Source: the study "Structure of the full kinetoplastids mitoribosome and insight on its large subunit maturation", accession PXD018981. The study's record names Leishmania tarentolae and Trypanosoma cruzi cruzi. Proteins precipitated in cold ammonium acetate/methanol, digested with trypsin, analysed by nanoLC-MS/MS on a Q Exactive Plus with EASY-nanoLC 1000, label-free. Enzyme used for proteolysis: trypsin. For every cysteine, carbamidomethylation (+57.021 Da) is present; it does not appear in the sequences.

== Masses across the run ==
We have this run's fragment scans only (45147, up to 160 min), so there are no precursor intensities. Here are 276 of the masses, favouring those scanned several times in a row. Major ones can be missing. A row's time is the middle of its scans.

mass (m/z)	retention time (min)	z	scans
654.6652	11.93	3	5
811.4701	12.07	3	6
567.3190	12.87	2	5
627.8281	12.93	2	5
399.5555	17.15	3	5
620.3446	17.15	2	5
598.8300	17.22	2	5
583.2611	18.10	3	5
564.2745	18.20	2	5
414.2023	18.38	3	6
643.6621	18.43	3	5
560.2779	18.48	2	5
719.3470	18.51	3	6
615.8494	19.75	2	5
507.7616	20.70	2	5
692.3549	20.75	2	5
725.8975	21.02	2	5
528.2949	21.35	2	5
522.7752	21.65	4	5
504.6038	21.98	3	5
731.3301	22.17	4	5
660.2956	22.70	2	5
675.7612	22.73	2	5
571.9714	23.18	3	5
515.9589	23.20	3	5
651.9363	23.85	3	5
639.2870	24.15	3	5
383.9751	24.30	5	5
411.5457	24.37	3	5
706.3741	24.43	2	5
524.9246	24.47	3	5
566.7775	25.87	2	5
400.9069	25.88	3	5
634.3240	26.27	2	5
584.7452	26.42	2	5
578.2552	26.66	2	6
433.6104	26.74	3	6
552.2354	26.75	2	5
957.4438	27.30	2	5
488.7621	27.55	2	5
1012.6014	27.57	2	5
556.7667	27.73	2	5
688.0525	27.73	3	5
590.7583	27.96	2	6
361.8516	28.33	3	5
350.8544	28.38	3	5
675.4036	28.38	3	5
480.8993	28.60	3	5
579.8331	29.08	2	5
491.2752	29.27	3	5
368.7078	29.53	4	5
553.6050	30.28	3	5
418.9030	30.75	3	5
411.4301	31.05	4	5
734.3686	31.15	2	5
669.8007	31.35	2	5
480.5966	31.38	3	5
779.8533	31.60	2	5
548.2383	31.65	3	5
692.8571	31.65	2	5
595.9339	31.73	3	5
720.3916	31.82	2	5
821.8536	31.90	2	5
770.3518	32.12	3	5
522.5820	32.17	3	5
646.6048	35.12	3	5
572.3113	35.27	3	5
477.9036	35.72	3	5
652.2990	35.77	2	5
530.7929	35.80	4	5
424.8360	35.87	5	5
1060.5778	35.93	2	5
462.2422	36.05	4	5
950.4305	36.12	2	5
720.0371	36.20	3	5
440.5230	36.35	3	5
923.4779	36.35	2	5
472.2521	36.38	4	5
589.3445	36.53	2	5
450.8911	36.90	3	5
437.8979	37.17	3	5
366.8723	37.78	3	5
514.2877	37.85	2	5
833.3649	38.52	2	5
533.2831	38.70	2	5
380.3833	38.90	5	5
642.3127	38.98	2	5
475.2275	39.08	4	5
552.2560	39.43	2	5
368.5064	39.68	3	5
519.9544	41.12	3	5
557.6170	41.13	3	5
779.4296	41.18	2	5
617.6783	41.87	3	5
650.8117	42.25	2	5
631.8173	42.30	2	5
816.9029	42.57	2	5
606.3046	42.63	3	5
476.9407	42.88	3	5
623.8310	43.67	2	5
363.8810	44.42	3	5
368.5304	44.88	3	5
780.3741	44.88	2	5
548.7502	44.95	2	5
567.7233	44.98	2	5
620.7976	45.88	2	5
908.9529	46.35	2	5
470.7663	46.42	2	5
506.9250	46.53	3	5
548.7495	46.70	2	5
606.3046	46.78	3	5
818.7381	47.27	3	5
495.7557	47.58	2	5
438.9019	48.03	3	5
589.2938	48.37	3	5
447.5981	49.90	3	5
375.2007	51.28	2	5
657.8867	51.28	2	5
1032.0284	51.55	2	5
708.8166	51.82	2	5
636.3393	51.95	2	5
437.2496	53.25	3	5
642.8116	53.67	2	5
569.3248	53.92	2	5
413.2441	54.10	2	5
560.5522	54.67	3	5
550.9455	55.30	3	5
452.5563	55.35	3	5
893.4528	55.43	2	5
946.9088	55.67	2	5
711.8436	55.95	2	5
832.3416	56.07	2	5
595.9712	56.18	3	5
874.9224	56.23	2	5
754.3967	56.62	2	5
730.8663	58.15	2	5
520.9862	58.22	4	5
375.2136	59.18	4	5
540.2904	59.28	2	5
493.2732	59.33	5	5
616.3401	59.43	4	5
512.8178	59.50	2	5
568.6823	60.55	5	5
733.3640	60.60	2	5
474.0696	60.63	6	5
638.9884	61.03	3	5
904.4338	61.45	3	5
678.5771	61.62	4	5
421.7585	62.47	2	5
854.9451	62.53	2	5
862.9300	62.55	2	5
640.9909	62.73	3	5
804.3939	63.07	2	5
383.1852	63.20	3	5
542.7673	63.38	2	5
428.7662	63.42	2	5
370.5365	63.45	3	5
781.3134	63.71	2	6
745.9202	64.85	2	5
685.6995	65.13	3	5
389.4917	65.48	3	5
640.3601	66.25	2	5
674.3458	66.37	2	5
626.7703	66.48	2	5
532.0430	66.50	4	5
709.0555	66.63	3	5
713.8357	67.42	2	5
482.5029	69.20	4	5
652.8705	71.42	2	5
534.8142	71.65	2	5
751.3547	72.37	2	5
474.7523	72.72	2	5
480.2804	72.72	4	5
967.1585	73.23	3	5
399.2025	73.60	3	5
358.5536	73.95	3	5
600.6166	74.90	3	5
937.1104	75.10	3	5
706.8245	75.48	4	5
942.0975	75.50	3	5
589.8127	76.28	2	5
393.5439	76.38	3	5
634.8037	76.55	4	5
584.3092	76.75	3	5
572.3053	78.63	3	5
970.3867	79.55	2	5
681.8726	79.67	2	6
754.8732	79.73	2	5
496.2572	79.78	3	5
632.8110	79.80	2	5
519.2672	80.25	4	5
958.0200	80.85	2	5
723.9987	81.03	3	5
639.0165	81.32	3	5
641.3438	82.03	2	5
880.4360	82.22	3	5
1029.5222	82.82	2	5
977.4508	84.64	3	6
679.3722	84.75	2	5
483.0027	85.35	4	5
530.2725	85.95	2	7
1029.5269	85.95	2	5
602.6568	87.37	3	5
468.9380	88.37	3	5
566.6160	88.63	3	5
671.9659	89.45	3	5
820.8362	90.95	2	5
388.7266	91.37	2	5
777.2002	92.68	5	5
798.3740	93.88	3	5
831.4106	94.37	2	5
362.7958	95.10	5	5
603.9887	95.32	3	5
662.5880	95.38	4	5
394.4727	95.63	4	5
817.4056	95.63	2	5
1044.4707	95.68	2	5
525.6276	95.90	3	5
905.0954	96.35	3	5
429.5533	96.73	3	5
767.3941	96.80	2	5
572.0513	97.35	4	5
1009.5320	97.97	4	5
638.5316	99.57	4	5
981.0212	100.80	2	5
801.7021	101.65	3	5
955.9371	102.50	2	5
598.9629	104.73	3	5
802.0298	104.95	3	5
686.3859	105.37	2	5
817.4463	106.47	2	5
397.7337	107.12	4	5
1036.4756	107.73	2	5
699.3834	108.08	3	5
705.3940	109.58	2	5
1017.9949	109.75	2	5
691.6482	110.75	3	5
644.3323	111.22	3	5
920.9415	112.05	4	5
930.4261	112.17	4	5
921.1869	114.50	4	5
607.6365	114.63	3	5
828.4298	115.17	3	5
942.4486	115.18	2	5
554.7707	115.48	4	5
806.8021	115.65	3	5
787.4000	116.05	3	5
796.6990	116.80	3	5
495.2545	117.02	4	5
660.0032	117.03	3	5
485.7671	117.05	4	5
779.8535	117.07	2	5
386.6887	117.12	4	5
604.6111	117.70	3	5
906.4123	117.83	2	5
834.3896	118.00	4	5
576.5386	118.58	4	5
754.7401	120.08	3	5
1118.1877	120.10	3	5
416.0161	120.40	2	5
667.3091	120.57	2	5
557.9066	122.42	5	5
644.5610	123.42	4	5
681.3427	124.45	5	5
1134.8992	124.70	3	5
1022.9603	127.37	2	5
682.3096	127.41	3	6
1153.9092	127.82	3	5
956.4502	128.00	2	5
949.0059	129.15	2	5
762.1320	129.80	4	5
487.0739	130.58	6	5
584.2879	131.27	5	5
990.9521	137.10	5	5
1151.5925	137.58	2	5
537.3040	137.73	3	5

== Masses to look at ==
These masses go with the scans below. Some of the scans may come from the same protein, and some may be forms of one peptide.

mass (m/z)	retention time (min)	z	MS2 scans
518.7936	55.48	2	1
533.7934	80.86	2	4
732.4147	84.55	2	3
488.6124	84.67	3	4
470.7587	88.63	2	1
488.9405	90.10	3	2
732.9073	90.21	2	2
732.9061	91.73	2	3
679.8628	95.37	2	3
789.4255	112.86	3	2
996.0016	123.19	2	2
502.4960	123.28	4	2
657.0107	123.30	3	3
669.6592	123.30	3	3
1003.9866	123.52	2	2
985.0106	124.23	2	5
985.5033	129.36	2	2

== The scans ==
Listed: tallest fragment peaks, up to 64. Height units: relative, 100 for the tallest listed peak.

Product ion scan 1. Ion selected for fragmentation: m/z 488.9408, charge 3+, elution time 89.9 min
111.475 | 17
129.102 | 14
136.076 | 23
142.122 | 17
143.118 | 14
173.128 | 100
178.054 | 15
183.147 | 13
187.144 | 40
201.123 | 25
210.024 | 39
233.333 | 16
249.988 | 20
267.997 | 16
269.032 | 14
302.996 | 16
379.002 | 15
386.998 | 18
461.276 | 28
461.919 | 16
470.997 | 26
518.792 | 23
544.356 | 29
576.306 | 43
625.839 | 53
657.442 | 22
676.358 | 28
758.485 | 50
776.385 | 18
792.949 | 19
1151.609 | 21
Plausible peptides: {"ITVN(+0.98)DYTIKAVAR": 0.99}
Annotated peaks:
136.076: immonium Y
173.128: TV-CO internal
187.144: a2
201.123: TV internal
461.276: y8++
518.792: y9++
544.356: y5
576.306: y10++
625.839: y11++
657.442: y6
676.358: y12++
758.485: y7
1151.609: y10

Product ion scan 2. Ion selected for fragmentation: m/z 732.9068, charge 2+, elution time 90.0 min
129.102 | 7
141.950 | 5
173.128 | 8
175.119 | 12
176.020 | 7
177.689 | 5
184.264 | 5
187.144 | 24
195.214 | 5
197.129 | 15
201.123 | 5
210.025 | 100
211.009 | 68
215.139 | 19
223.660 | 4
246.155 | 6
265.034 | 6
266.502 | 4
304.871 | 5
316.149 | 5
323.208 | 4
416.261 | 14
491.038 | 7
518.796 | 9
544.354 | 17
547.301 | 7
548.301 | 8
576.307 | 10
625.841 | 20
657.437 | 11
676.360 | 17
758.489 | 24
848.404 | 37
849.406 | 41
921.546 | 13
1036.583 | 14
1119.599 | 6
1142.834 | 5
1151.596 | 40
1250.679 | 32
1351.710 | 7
Same neutral mass as scan 1, in a different charge state and at about the same time. The peaks in common include that scan's y5, y6, y7, y9++, y10, y10++, y11++ and y12++.
Plausible peptides: {"ITVN(+0.98)DYTIKAVAR": 0.99}
Annotated peaks:
173.128: TV-CO internal
175.119: y1
187.144: a2
197.129: b2-H2O
201.123: TV internal
215.139: b2
246.155: y2
316.149: TVN(+0.98) internal
416.261: y4
518.796: y9++
544.354: y5
576.307: y10++
625.841: y11++
657.437: y6
676.360: y12++
758.489: y7
921.546: y8
1036.583: y9
1151.596: y10
1250.679: y11
1351.710: y12

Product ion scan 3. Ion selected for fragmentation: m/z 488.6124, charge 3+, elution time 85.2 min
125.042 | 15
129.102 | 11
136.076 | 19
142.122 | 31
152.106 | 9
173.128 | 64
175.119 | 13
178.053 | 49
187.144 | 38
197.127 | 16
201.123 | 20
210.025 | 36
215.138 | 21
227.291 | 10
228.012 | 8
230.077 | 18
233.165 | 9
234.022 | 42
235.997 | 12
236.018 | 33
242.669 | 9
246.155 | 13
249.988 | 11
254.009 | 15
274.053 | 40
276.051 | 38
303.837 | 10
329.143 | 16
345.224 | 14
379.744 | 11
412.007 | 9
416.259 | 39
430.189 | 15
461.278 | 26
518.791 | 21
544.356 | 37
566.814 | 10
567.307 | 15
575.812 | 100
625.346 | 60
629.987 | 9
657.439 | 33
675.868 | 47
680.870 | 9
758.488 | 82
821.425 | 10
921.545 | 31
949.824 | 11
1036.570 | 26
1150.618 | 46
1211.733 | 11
Relative to scan 2, the neutral mass is about 0.98 Da lighter. Shared peaks include scan 2's y2, y4, y5, y6, y7, y8, y9 and y9++. Shifted by that mass, divided by the ion's charge: scan 2's y10 to 1150.618, y10++ to 575.812, y11++ to 625.346, y12++ to 675.868.
Plausible peptides: {"ITVNDYTIKAVAR": 0.99}
Annotated peaks:
136.076: immonium Y
173.128: TV-CO internal
175.119: y1
187.144: a2
197.127: b2-H2O
201.123: TV internal
215.138: b2
230.077: ND internal
246.155: y2
329.143: VND internal
345.224: y3
379.744: y7++
416.259: y4
430.189: TVND internal
461.278: y8++
518.791: y9++
544.356: y5
566.814: y10-H2O++
567.307: y10-NH3++
575.812: y10++
625.346: y11++
657.439: y6
675.868: y12++
758.488: y7
921.545: y8
1036.570: y9
1150.618: y10

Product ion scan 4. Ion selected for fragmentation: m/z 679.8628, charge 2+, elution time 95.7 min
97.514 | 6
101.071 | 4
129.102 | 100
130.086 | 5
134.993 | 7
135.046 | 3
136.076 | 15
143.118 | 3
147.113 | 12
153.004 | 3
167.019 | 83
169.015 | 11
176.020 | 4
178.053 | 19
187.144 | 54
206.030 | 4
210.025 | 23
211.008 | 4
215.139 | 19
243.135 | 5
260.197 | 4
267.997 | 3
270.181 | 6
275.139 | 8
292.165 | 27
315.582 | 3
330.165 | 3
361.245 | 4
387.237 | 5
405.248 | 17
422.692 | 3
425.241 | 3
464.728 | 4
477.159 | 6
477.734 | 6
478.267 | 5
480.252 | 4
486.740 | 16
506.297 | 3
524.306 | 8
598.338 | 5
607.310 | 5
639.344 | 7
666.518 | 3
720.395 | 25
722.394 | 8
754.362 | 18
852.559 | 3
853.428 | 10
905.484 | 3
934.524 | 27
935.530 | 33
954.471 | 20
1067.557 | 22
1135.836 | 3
Plausible peptides: {"YKITVN(+0.98)DYTIK": 0.99}
Annotated peaks:
129.102: y1-H2O
130.086: y1-NH3
136.076: immonium Y
147.113: y1
260.197: y2
275.139: b2-NH3
292.165: b2
361.245: y3
387.237: b3-H2O
405.248: b3
477.734: y8++
506.297: b4
524.306: y4
598.338: y10++
639.344: y5
720.395: b6
754.362: y6
853.428: y7
954.471: y8
1067.557: y9

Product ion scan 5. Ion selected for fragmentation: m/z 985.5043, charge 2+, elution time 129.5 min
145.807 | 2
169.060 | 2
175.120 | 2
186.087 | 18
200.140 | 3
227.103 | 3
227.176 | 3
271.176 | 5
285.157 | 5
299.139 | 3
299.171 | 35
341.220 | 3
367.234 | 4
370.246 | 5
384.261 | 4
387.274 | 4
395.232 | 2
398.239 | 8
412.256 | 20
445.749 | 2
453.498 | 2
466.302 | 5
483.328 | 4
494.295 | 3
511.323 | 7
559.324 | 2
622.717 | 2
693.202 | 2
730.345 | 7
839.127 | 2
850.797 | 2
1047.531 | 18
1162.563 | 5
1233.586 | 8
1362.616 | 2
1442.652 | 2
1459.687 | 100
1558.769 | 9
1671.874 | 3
Plausible peptides: {"ANILVPEAN(+0.98)SSWQGDVIR": 0.98}
Annotated peaks:
169.060: b2-NH3
175.120: y1
186.087: b2
227.103: PE internal
227.176: IL internal
271.176: a3
299.171: b3
341.220: NIL internal
370.246: y3-NH3
384.261: a4
387.274: y3
395.232: b4-NH3
412.256: b4
483.328: a5
494.295: b5-NH3
511.323: b5
559.324: y5
730.345: y13++
1047.531: y9
1162.563: y10
1233.586: y11
1362.616: y12
1442.652: y13-NH3
1459.687: y13
1558.769: y14

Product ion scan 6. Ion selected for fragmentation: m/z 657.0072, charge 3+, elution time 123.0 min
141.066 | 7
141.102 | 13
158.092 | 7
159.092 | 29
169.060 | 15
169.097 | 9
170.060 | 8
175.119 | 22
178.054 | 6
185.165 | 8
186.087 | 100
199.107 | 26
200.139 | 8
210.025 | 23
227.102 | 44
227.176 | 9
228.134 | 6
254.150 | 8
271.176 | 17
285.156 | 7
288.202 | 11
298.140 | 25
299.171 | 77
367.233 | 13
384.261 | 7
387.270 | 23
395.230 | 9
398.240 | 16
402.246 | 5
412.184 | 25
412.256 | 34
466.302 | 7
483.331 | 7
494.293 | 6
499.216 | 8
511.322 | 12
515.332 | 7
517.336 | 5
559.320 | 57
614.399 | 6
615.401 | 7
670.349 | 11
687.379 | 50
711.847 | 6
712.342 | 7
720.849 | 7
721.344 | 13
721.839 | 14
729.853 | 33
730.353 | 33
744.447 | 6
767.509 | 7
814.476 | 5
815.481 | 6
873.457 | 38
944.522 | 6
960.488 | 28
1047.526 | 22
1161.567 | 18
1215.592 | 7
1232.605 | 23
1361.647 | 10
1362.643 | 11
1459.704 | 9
Relative to scan 5, the neutral mass is about 0.99 Da lighter. Recurring here: that scan's b2, b3, b4, b5, y1, y3, y5 and y9. Shifted by that mass, divided by the ion's charge: scan 5's y10 to 1161.567, y11 to 1232.605, y12 to 1361.647, y13++ to 729.853.
Plausible peptides: {"ANILVPEANSSWQGDVIR": 0.99}
Annotated peaks:
158.092: a2
159.092: immonium W
169.060: b2-NH3
175.119: y1
186.087: b2
199.107: PE-CO internal
200.139: NI-CO internal
227.102: PE internal
227.176: IL internal
228.134: NI internal
271.176: a3
288.202: y2
298.140: PEA internal
299.171: b3
384.261: a4
387.270: y3
395.230: b4-NH3
412.184: PEAN internal
412.256: b4
483.331: a5
494.293: b5-NH3
499.216: PEANS internal
511.322: b5
559.320: y5
670.349: y6-NH3
687.379: y6
720.849: y13-H2O++
721.344: y13-NH3++
721.839: y13-NH3++ M+1
729.853: y13++
730.353: y13++ M+1
873.457: y7
960.488: y8
1047.526: y9
1161.567: y10
1232.605: y11
1361.647: y12
1362.643: y12 M+1

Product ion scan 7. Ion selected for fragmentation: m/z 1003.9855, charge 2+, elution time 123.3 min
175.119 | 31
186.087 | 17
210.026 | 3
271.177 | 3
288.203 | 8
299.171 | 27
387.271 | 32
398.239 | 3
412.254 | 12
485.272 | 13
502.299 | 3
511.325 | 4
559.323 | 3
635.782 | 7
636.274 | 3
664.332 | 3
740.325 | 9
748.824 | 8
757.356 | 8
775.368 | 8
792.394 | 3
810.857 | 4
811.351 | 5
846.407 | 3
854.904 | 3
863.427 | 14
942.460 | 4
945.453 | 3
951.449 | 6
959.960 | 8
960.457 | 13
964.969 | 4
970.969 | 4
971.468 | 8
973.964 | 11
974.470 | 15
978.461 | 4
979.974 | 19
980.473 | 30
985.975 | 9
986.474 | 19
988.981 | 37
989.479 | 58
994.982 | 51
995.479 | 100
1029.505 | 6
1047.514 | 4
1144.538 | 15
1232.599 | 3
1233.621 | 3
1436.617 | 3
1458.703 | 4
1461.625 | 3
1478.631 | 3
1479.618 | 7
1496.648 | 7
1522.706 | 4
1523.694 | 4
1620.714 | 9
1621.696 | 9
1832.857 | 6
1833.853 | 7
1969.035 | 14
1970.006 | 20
Against scan 6, this peptide measures about 37.96 Da heavier. Shared peaks include that scan's b4, b5, y1, y2, y3, y5, y9 and y11. Shifted by that mass, divided by the ion's charge: scan 6's y13++ to 748.824.
Plausible peptides: {"ANILVPEANSSWQGDVIR with a calcium ion in place of two protons (+37.947 Da) (unlocalised)": 0.90}
Annotated peaks:
175.119: y1
186.087: b2
271.177: a3
288.203: y2
299.171: b3
387.271: y3
412.254: b4
485.272: y4-NH3
502.299: y4
511.325: b5
559.323: y5
740.325: y13-NH3++
748.824: y13++
757.356: b7-H2O
775.368: b7
846.407: b8
854.904: y15++
959.960: y17-NH3++
960.457: b9
994.982: prec-H2O++
995.479: prec-NH3++
1029.505: y9-H2O
1047.514: y9
1144.538: y10-NH3
1232.599: y11
1478.631: y13-H2O
1479.618: y13-NH3
1496.648: y13
1620.714: b15
1832.857: b17
1833.853: b17 M+1

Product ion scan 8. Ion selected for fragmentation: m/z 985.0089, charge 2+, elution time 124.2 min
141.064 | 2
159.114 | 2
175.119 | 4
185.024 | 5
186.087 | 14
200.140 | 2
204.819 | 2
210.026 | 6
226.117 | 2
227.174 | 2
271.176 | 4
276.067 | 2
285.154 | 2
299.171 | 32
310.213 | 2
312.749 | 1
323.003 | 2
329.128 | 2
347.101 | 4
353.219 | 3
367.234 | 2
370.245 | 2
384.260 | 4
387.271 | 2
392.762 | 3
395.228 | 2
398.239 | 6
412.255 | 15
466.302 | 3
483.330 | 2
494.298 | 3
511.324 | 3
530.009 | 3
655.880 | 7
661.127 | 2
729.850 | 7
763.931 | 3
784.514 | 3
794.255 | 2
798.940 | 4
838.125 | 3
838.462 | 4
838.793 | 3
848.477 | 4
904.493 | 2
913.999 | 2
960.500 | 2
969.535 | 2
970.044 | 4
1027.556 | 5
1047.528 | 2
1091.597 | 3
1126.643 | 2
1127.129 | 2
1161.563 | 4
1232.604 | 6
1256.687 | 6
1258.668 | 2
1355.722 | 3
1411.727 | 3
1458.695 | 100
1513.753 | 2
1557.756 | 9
The same neutral mass as scan 6, in a different charge state. The peaks in common include scan 6's b4, b5, y1, y3, y9, y10, y11 and y13++.
Plausible peptides: {"ANILVPEANSSWQGDVIR": 0.99}
Annotated peaks:
175.119: y1
186.087: b2
227.174: IL internal
271.176: a3
299.171: b3
310.213: LVP internal
370.245: y3-NH3
384.260: a4
387.271: y3
395.228: b4-NH3
412.255: b4
483.330: a5
494.298: b5-NH3
511.324: b5
729.850: y13++
904.493: b9-H2O
1047.528: y9
1161.563: y10
1232.604: y11
1458.695: y13
1557.756: y14

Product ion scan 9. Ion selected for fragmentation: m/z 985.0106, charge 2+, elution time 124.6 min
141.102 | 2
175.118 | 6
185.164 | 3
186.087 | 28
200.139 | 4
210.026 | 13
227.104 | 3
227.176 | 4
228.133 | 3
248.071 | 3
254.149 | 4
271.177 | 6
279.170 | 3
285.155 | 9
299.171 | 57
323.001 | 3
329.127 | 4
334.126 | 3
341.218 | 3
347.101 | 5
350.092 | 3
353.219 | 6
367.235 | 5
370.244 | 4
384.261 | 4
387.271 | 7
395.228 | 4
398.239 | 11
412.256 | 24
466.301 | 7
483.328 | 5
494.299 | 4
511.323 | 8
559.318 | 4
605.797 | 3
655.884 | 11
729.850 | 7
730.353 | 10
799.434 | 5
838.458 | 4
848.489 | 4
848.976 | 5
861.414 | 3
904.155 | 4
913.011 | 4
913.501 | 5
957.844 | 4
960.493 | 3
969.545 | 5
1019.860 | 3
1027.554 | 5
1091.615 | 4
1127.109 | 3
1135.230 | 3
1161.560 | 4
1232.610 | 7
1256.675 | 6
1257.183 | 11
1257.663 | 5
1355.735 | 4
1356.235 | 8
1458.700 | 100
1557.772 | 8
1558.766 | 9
Same precursor as scan 8 and at about the same time. Recurring here: that scan's b5, y1, y3, y10, y11, y13, y13++ and y14.
Plausible peptides: {"ANILVPEANSSWQGDVIR": 0.99}
Annotated peaks:
175.118: y1
186.087: b2
200.139: NI-CO internal
227.104: PE internal
227.176: IL internal
228.133: NI internal
271.177: a3
299.171: b3
341.218: NIL internal
370.244: y3-NH3
384.261: a4
387.271: y3
395.228: b4-NH3
412.256: b4
483.328: a5
494.299: b5-NH3
511.323: b5
559.318: y5
729.850: y13++
730.353: y13++ M+1
960.493: y8
1161.560: y10
1232.610: y11
1458.700: y13
1557.772: y14
1558.766: y14 M+1

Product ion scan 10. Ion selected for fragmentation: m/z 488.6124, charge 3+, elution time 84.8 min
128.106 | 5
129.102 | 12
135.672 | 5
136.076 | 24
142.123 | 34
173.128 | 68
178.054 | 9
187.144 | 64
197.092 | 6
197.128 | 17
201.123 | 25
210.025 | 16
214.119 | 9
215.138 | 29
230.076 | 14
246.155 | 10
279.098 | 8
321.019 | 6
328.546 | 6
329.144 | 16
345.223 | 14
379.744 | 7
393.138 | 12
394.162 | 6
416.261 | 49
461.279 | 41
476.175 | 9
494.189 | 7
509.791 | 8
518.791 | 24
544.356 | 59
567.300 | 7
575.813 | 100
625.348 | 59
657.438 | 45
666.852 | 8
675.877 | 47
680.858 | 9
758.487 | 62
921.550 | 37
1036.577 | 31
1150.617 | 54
The same precursor as scan 3 and at about the same time. Recurring here: that scan's y8, y8++, y9, y9++, y10, y10++, y11++ and y12++.
Plausible peptides: {"ITVNDYTIKAVAR": 0.99}
Annotated peaks:
136.076: immonium Y
173.128: TV-CO internal
187.144: a2
197.128: b2-H2O
201.123: TV internal
214.119: VN internal
215.138: b2
230.076: ND internal
246.155: y2
279.098: DY internal
329.144: VND internal
345.223: y3
379.744: y7++
393.138: NDY internal
416.261: y4
461.279: y8++
494.189: NDYT internal
509.791: y9-H2O++
518.791: y9++
544.356: y5
567.300: y10-NH3++
575.813: y10++
625.348: y11++
657.438: y6
675.877: y12++
758.487: y7
921.550: y8
1036.577: y9
1150.617: y10

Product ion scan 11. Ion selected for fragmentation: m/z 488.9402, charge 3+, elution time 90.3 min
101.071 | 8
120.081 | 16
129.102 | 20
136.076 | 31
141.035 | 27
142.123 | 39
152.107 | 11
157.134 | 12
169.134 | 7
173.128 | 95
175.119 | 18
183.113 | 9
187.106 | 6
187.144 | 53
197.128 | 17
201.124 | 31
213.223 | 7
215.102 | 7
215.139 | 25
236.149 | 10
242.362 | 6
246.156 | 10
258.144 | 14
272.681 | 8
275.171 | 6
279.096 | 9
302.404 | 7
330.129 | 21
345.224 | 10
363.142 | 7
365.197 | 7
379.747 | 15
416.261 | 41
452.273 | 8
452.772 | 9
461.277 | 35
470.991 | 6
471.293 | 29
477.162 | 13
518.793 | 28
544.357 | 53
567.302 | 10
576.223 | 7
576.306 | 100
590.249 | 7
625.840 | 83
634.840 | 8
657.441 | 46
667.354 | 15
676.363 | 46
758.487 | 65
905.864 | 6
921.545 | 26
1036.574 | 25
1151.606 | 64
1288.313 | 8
The same neutral mass as scan 2, at another charge and at about the same time. The peaks in common include that scan's y7, y8, y9, y9++, y10, y10++, y11++ and y12++.
Plausible peptides: {"ITVN(+0.98)DYTIKAVAR": 0.99}
Annotated peaks:
136.076: immonium Y
173.128: TV-CO internal
175.119: y1
183.113: TV-H2O internal
187.106: VN(+0.98)-CO internal
187.144: a2
197.128: b2-H2O
201.124: TV internal
215.102: VN(+0.98) internal
215.139: b2
246.156: y2
272.681: y5++
279.096: DY internal
330.129: VN(+0.98)D internal
345.224: y3
379.747: y7++
416.261: y4
452.273: y8-H2O++
452.772: y8-H2O++ M+1
461.277: y8++
518.793: y9++
544.357: y5
567.302: y10-H2O++
576.306: y10++
625.840: y11++
657.441: y6
667.354: y12-H2O++
676.363: y12++
758.487: y7
921.545: y8
1036.574: y9
1151.606: y10

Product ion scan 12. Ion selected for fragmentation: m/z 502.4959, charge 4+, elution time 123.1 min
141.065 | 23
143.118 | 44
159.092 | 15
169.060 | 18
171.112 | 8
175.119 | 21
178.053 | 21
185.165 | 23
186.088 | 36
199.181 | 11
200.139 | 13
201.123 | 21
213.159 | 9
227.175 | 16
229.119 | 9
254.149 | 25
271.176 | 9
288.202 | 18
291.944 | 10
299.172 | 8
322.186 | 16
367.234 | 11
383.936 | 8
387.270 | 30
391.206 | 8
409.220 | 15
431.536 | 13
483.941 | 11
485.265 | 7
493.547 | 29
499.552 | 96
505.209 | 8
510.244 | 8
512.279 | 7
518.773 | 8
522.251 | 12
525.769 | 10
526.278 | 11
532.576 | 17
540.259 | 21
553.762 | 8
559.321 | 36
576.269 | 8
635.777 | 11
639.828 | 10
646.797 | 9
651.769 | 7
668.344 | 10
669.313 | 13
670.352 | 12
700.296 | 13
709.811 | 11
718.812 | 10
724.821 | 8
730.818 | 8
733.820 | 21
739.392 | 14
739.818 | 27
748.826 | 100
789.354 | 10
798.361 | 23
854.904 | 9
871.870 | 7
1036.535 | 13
Same neutral mass as scan 7, at another charge and at about the same time. Shared peaks include that scan's b2, b3, y1, y2, y3, y5, y13++ and y15++.
Plausible peptides: {"ANILVPEANSSWQGDVIR and a calcium ion in place of two protons (+37.947 Da), position not fixed by the fragments": 0.90}
Annotated peaks:
159.092: immonium W
169.060: b2-NH3
175.119: y1
186.088: b2
271.176: a3
288.202: y2
299.172: b3
387.270: y3
559.321: y5
670.352: y6-NH3
700.296: y12++
739.818: y13-H2O++
748.826: y13++
789.354: y14-H2O++
798.361: y14++
854.904: y15++

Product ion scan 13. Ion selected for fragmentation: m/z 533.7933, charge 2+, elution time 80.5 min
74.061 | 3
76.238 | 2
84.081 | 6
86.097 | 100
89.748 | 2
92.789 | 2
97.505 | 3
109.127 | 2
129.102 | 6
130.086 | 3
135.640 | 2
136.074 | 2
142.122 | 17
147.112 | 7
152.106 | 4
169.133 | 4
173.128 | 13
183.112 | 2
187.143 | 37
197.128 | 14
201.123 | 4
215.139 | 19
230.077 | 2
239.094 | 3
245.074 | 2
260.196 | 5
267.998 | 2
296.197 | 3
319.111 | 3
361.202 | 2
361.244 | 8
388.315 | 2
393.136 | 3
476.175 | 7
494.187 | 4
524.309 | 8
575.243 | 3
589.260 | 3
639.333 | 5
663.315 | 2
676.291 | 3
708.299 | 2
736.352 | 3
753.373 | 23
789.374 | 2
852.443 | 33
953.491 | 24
Compared with scan 3, the neutral mass is about 397.24 Da lighter. Shared peaks include that scan's b2. Shifted by that mass: scan 3's y5 to 147.112 (y1 here), y6 to 260.196 (y2 here), y7 to 361.244 (y3 here), y8 to 524.309 (y4 here), y9 to 639.333 (y5 here).
Plausible peptides: {"ITVNDYTIK": 0.99}
Annotated peaks:
74.061: immonium T
84.081: immonium K-NH3
86.097: immonium L/I
129.102: y1-H2O
130.086: y1-NH3
136.074: immonium Y
147.112: y1
173.128: TV-CO internal
183.112: TV-H2O internal
187.143: a2
197.128: b2-H2O
201.123: TV internal
215.139: b2
230.077: ND internal
260.196: y2
296.197: b3-H2O
361.244: y3
494.187: NDYT internal
524.309: y4
639.333: y5
736.352: y6-NH3
753.373: y6
789.374: b7-H2O
852.443: y7
953.491: y8

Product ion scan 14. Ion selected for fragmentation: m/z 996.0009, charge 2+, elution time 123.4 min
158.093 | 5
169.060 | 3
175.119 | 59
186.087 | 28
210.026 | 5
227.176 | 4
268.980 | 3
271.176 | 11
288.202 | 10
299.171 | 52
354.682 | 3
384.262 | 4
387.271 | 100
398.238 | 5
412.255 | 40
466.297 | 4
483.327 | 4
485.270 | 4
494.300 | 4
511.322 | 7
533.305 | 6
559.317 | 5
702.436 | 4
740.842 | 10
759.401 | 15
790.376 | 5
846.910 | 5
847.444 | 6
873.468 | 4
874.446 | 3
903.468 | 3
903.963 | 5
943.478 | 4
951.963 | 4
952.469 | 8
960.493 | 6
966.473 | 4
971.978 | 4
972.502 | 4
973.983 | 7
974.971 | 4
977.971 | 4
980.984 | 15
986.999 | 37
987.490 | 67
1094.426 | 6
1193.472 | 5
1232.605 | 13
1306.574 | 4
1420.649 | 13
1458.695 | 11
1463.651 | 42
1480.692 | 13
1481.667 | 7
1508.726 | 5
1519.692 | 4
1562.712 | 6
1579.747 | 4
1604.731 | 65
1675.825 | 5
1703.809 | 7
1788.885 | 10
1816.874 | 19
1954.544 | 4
Compared with scan 9, the neutral mass is about 21.98 Da heavier. Recurring here: that scan's b3, b4, b5, y1, y3, y5, y8 and y11. Moved by the same mass, divided by the ion's charge: that scan's y13++ to 740.842, y14 to 1579.747.
Plausible peptides: {"ANILVPEANSSWQGDVIR + a sodium ion in place of a proton (+21.982 Da) (site open)": 0.90}
Annotated peaks:
158.093: a2
169.060: b2-NH3
175.119: y1
186.087: b2
227.176: IL internal
271.176: a3
288.202: y2
299.171: b3
384.262: a4
387.271: y3
412.255: b4
483.327: a5
485.270: y4-NH3
494.300: b5-NH3
511.322: b5
559.317: y5
740.842: y13++
759.401: b7
790.376: y14++
903.468: y16++
903.963: y16++ M+1
951.963: y17-NH3++
952.469: y17-NH3++ M+1
960.493: y8
986.999: prec-H2O++
987.490: prec-NH3++
1232.605: y11
1463.651: y13-NH3
1562.712: y14-NH3
1579.747: y14
1604.731: b15
1703.809: b16
1788.885: y16-NH3
1816.874: b17

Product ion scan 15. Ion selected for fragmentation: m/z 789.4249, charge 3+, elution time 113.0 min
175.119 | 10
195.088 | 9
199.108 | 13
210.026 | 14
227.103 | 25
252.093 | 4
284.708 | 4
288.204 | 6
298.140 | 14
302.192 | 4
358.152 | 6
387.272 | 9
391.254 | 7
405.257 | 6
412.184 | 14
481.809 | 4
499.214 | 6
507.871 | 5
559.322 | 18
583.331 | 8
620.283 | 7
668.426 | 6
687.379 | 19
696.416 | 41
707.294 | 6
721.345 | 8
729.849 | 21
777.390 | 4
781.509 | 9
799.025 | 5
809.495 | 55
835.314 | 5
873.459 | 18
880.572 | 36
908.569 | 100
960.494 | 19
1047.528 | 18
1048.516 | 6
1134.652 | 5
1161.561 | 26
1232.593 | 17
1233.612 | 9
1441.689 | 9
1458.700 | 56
Compared with scan 9, this peptide measures about 397.25 Da heavier. The peaks in common include that scan's y1, y3, y5, y8, y10, y11, y13 and y13++. Moved by the same mass: that scan's b2 to 583.331 (b6 here), b3 to 696.416 (b7 here), b4 to 809.495 (b8 here), b5 to 908.569 (b9 here).
Plausible peptides: {"AVARANILVPEANSSWQGDVIR": 0.99}
Annotated peaks:
175.119: y1
199.108: PE-CO internal
227.103: PE internal
288.204: y2
298.140: PEA internal
387.272: y3
405.257: b8++
412.184: PEAN internal
499.214: PEANS internal
559.322: y5
583.331: b6
668.426: a7
687.379: y6
696.416: b7
721.345: y13-NH3++
729.849: y13++
781.509: a8
809.495: b8
873.459: y7
880.572: a9
908.569: b9
960.494: y8
1047.528: y9
1134.652: b11
1161.561: y10
1232.593: y11
1441.689: y13-NH3
1458.700: y13

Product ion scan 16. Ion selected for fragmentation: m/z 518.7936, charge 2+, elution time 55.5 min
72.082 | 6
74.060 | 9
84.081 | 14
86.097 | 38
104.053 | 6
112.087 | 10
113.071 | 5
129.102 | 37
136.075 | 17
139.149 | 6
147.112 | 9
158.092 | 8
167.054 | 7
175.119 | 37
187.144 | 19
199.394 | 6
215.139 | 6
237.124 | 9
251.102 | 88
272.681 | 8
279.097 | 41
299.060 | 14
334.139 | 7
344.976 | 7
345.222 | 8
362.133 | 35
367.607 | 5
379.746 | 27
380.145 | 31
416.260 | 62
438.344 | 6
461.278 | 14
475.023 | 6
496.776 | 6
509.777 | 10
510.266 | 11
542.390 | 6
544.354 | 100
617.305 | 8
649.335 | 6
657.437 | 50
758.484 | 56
Against scan 3, the neutral mass is about 427.24 Da lighter. The peaks in common include that scan's y1, y3, y4, y5, y6, y7, y7++ and y8++.
Plausible peptides: {"DYTIKAVAR": 0.99}
Annotated peaks:
72.082: immonium V
74.060: immonium T
84.081: immonium K-NH3
86.097: immonium L/I
112.087: immonium R-NH3
136.075: immonium Y
158.092: y1-NH3
175.119: y1
187.144: TI-CO internal
215.139: TI internal
251.102: a2
272.681: y5++
279.097: b2
345.222: y3
362.133: b3-H2O
379.746: y7++
380.145: b3
416.260: y4
461.278: y8++
544.354: y5
657.437: y6
758.484: y7

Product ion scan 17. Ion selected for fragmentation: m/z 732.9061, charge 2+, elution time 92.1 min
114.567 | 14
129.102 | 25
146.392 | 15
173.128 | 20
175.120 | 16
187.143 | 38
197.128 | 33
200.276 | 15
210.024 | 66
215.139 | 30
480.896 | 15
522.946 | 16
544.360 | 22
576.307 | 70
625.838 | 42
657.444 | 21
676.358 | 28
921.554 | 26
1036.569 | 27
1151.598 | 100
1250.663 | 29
Same neutral mass as scan 11, at another charge, but 2 min later. Shared peaks include that scan's y5, y6, y8, y9, y10, y10++, y11++ and y12++.
Plausible peptides: {"ITVN(+0.98)DYTIKAVAR": 0.99}
Annotated peaks:
175.120: y1
187.143: a2
197.128: b2-H2O
215.139: b2
544.360: y5
576.307: y10++
625.838: y11++
657.444: y6
676.358: y12++
921.554: y8
1036.569: y9
1151.598: y10
1250.663: y11

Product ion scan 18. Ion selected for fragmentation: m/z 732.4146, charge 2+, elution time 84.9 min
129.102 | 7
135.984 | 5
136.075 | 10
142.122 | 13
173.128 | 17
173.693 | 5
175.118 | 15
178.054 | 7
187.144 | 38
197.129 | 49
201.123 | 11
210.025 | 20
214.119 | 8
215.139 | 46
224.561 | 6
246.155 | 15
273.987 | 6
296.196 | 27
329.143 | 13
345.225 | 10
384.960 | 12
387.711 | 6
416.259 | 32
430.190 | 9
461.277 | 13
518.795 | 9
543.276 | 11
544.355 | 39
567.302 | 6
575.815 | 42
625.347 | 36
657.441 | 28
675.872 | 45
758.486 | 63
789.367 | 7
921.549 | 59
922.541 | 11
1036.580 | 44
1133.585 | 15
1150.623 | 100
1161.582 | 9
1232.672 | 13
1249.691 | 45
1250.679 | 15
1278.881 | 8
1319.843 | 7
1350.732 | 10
Same neutral mass as scan 3, in a different charge state and at about the same time. The peaks in common include that scan's y8, y8++, y9, y9++, y10, y10++, y11++ and y12++.
Plausible peptides: {"ITVNDYTIKAVAR": 0.99}
Annotated peaks:
136.075: immonium Y
173.128: TV-CO internal
175.118: y1
187.144: a2
197.129: b2-H2O
201.123: TV internal
214.119: VN internal
215.139: b2
246.155: y2
296.196: b3-H2O
329.143: VND internal
345.225: y3
416.259: y4
430.190: TVND internal
461.277: y8++
518.795: y9++
543.276: b5
544.355: y5
567.302: y10-NH3++
575.815: y10++
625.347: y11++
657.441: y6
675.872: y12++
758.486: y7
789.367: b7-H2O
921.549: y8
1036.580: y9
1133.585: y10-NH3
1150.623: y10
1232.672: y11-NH3
1249.691: y11
1350.732: y12

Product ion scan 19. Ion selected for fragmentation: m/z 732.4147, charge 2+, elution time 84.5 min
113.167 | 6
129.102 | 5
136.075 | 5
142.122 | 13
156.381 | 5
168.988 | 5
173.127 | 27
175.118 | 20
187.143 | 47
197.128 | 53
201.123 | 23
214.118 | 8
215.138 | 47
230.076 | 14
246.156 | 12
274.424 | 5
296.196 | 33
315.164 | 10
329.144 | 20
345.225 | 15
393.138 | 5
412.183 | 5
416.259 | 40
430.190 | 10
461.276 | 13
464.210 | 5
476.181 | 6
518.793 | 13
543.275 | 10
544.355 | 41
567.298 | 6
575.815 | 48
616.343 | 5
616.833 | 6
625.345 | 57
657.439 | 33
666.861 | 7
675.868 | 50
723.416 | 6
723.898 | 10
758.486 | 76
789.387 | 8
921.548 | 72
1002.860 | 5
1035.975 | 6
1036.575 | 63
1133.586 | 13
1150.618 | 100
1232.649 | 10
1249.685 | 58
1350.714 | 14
The same precursor as scan 18 and at about the same time. Recurring here: that scan's y8++, y9, y9++, y10, y10++, y11, y11++ and y12++.
Plausible peptides: {"ITVNDYTIKAVAR": 0.99}
Annotated peaks:
136.075: immonium Y
173.127: TV-CO internal
175.118: y1
187.143: a2
197.128: b2-H2O
201.123: TV internal
214.118: VN internal
215.138: b2
230.076: ND internal
246.156: y2
296.196: b3-H2O
315.164: TVN internal
329.144: VND internal
345.225: y3
393.138: NDY internal
416.259: y4
430.190: TVND internal
461.276: y8++
518.793: y9++
543.275: b5
544.355: y5
567.298: y10-NH3++
575.815: y10++
616.343: y11-H2O++
616.833: y11-NH3++
625.345: y11++
657.439: y6
666.861: y12-H2O++
675.868: y12++
723.898: prec-NH3++
758.486: y7
921.548: y8
1036.575: y9
1133.586: y10-NH3
1150.618: y10
1232.649: y11-NH3
1249.685: y11

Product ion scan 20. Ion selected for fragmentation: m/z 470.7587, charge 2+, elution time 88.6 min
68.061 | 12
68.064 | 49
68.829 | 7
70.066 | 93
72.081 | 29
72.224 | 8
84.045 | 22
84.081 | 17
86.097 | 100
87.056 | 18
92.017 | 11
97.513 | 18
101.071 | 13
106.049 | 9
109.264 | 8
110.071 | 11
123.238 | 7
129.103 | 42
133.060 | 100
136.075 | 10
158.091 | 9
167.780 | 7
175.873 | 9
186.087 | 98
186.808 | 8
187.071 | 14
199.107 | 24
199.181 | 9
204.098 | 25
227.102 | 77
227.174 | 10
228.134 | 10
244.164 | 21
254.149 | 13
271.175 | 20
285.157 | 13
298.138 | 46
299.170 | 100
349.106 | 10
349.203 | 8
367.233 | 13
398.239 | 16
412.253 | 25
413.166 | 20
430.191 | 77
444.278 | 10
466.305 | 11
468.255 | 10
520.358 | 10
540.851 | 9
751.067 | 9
Compared with scan 6, this peptide measures about 1028.50 Da lighter. The peaks in common include that scan's b2, b3 and b4.
Plausible peptides: {"ANILVPEAN": 0.99}
Annotated peaks:
70.066: immonium P
72.081: immonium V
84.045: immonium E-H2O
86.097: immonium L/I
87.056: immonium N
133.060: y1
158.091: a2
186.087: b2
187.071: y2-NH3
199.107: PE-CO internal
199.181: IL-CO internal
204.098: y2
227.102: PE internal
227.174: IL internal
228.134: NI internal
271.175: a3
298.138: PEA internal
299.170: b3
412.253: b4
413.166: y4-NH3
430.191: y4

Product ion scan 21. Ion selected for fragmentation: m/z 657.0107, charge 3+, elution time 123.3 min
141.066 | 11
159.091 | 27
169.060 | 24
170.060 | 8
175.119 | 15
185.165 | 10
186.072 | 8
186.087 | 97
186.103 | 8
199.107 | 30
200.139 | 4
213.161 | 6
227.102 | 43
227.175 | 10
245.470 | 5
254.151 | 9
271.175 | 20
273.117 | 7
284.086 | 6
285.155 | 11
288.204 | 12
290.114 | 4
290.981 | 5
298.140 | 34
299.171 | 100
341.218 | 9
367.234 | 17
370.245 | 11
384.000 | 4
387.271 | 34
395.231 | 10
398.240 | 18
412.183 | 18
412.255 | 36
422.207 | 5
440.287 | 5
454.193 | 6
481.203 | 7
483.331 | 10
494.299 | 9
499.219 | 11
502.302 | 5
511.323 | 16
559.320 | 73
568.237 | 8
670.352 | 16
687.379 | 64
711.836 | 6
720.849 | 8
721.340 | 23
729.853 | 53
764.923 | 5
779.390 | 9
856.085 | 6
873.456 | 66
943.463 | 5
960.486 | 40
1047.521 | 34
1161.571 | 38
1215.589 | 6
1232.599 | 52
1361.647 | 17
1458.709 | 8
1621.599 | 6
Same neutral mass as scan 9, at another charge. The peaks in common include that scan's y1, y3, y5, y8, y10, y11, y13 and y13++.
Plausible peptides: {"ANILVPEANSSWQGDVIR": 0.99}
Annotated peaks:
159.091: immonium W
169.060: b2-NH3
175.119: y1
185.165: LV-CO internal
186.087: b2
199.107: PE-CO internal
213.161: LV internal
227.102: PE internal
227.175: IL internal
271.175: a3
273.117: ANS internal
288.204: y2
298.140: PEA internal
299.171: b3
341.218: NIL internal
370.245: y3-NH3
387.271: y3
395.231: b4-NH3
412.183: PEAN internal
412.255: b4
440.287: NILV internal
483.331: a5
494.299: b5-NH3
499.219: PEANS internal
502.302: y4
511.323: b5
559.320: y5
670.352: y6-NH3
687.379: y6
720.849: y13-H2O++
721.340: y13-NH3++
729.853: y13++
779.390: y14++
873.456: y7
943.463: y8-NH3
960.486: y8
1047.521: y9
1161.571: y10
1232.599: y11
1361.647: y12
1458.709: y13

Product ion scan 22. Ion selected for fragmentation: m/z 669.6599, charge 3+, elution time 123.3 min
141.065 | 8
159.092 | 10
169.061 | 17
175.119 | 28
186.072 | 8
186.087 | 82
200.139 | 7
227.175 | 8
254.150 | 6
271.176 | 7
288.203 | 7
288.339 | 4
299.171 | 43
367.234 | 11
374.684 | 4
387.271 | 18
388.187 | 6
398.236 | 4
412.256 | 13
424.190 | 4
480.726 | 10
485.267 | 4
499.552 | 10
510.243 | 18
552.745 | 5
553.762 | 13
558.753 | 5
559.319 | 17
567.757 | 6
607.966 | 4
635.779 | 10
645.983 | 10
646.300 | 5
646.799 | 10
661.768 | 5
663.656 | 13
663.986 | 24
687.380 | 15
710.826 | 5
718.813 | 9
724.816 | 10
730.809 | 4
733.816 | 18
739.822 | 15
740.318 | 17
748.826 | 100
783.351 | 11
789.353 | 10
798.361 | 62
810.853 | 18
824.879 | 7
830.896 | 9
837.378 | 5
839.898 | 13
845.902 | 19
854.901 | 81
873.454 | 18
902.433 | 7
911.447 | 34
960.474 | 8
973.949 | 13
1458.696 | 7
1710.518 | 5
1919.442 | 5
The same neutral mass as scan 7, in a different charge state and at about the same time. Recurring here: scan 7's b3, b4, y1, y2, y3, y5, y13++ and y15++.
Plausible peptides: {"ANILVPEANSSWQGDVIR, carrying a calcium ion in place of two protons (+37.947 Da) at an undetermined site": 0.90}
Annotated peaks:
159.092: immonium W
169.061: b2-NH3
175.119: y1
186.087: b2
227.175: IL internal
271.176: a3
288.203: y2
299.171: b3
387.271: y3
412.256: b4
485.267: y4-NH3
559.319: y5
607.966: y16+++
645.983: y17+++
663.656: prec-H2O+++
663.986: prec-NH3+++
687.380: y6
739.822: y13-H2O++
740.318: y13-NH3++
748.826: y13++
789.353: y14-H2O++
798.361: y14++
845.902: y15-H2O++
854.901: y15++
873.454: y7
902.433: y16-H2O++
911.447: y16++

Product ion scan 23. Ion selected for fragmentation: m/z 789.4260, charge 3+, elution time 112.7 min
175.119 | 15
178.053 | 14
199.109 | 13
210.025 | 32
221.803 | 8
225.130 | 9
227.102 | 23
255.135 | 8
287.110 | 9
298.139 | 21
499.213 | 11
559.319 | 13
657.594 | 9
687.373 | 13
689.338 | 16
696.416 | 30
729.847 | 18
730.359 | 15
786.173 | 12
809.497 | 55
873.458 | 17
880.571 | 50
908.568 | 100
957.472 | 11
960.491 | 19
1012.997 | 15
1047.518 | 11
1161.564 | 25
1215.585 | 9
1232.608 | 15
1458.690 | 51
The same precursor as scan 15 and at about the same time. Shared peaks include scan 15's y6, y7, y8, y9, y10, y11, y13 and y13++.
Plausible peptides: {"AVARANILVPEANSSWQGDVIR": 0.99}
Annotated peaks:
175.119: y1
199.109: PE-CO internal
227.102: PE internal
298.139: PEA internal
499.213: PEANS internal
559.319: y5
687.373: y6
696.416: b7
729.847: y13++
809.497: b8
873.458: y7
880.571: a9
908.568: b9
960.491: y8
1047.518: y9
1161.564: y10
1215.585: y11-NH3
1232.608: y11
1458.690: y13

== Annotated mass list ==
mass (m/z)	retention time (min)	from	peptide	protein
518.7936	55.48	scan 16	DYTIKAVAR	dihydrolipoyllysine-residue acetyltransferase (A0A7J6Y4U5)
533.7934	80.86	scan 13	ITVNDYTIK	dihydrolipoyllysine-residue acetyltransferase (A0A7J6Y4U5)
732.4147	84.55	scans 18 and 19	ITVNDYTIKAVAR	dihydrolipoyllysine-residue acetyltransferase (A0A7J6Y4U5)
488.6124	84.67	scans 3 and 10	ITVNDYTIKAVAR	dihydrolipoyllysine-residue acetyltransferase (A0A7J6Y4U5)
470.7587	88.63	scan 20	ANILVPEAN	dihydrolipoyllysine-residue acetyltransferase (A0A7J6Y4U5)
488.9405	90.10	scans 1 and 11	ITVN(+0.98)DYTIKAVAR	dihydrolipoyllysine-residue acetyltransferase (A0A7J6Y4U5)
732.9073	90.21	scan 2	ITVN(+0.98)DYTIKAVAR	dihydrolipoyllysine-residue acetyltransferase (A0A7J6Y4U5)
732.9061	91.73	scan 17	ITVN(+0.98)DYTIKAVAR	dihydrolipoyllysine-residue acetyltransferase (A0A7J6Y4U5)
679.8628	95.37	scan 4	YKITVN(+0.98)DYTIK	dihydrolipoyllysine-residue acetyltransferase (A0A7J6Y4U5)
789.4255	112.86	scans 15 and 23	AVARANILVPEANSSWQGDVIR	dihydrolipoyllysine-residue acetyltransferase (A0A7J6Y4U5)
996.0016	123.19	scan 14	ANILVPEANSSWQGDVIR plus a sodium ion in place of a proton (+21.982 Da), site not determined	dihydrolipoyllysine-residue acetyltransferase (A0A7J6Y4U5)
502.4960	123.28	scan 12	ANILVPEANSSWQGDVIR and a calcium ion in place of two protons (+37.947 Da), position not fixed by the fragments	dihydrolipoyllysine-residue acetyltransferase (A0A7J6Y4U5)
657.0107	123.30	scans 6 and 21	ANILVPEANSSWQGDVIR	dihydrolipoyllysine-residue acetyltransferase (A0A7J6Y4U5)
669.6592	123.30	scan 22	ANILVPEANSSWQGDVIR plus a calcium ion in place of two protons (+37.947 Da), site not determined	dihydrolipoyllysine-residue acetyltransferase (A0A7J6Y4U5)
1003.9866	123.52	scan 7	ANILVPEANSSWQGDVIR with a calcium ion in place of two protons (+37.947 Da); the site is not settled	dihydrolipoyllysine-residue acetyltransferase (A0A7J6Y4U5)
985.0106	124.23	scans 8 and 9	ANILVPEANSSWQGDVIR	dihydrolipoyllysine-residue acetyltransferase (A0A7J6Y4U5)
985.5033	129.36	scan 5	ANILVPEAN(+0.98)SSWQGDVIR	dihydrolipoyllysine-residue acetyltransferase (A0A7J6Y4U5)

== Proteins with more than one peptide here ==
- Scans 1, 2, 3, 4, 5, 6, 7, 8, 9, 10, 11, 12, 13, 14, 15, 16, 17, 18, 19, 20, 21, 22 and 23: 7 peptides of dihydrolipoyllysine-residue acetyltransferase (ECC02_005820, A0A7J6Y4U5, Trypanosoma cruzi). These scans cover residues 290-322 of its 471 residues.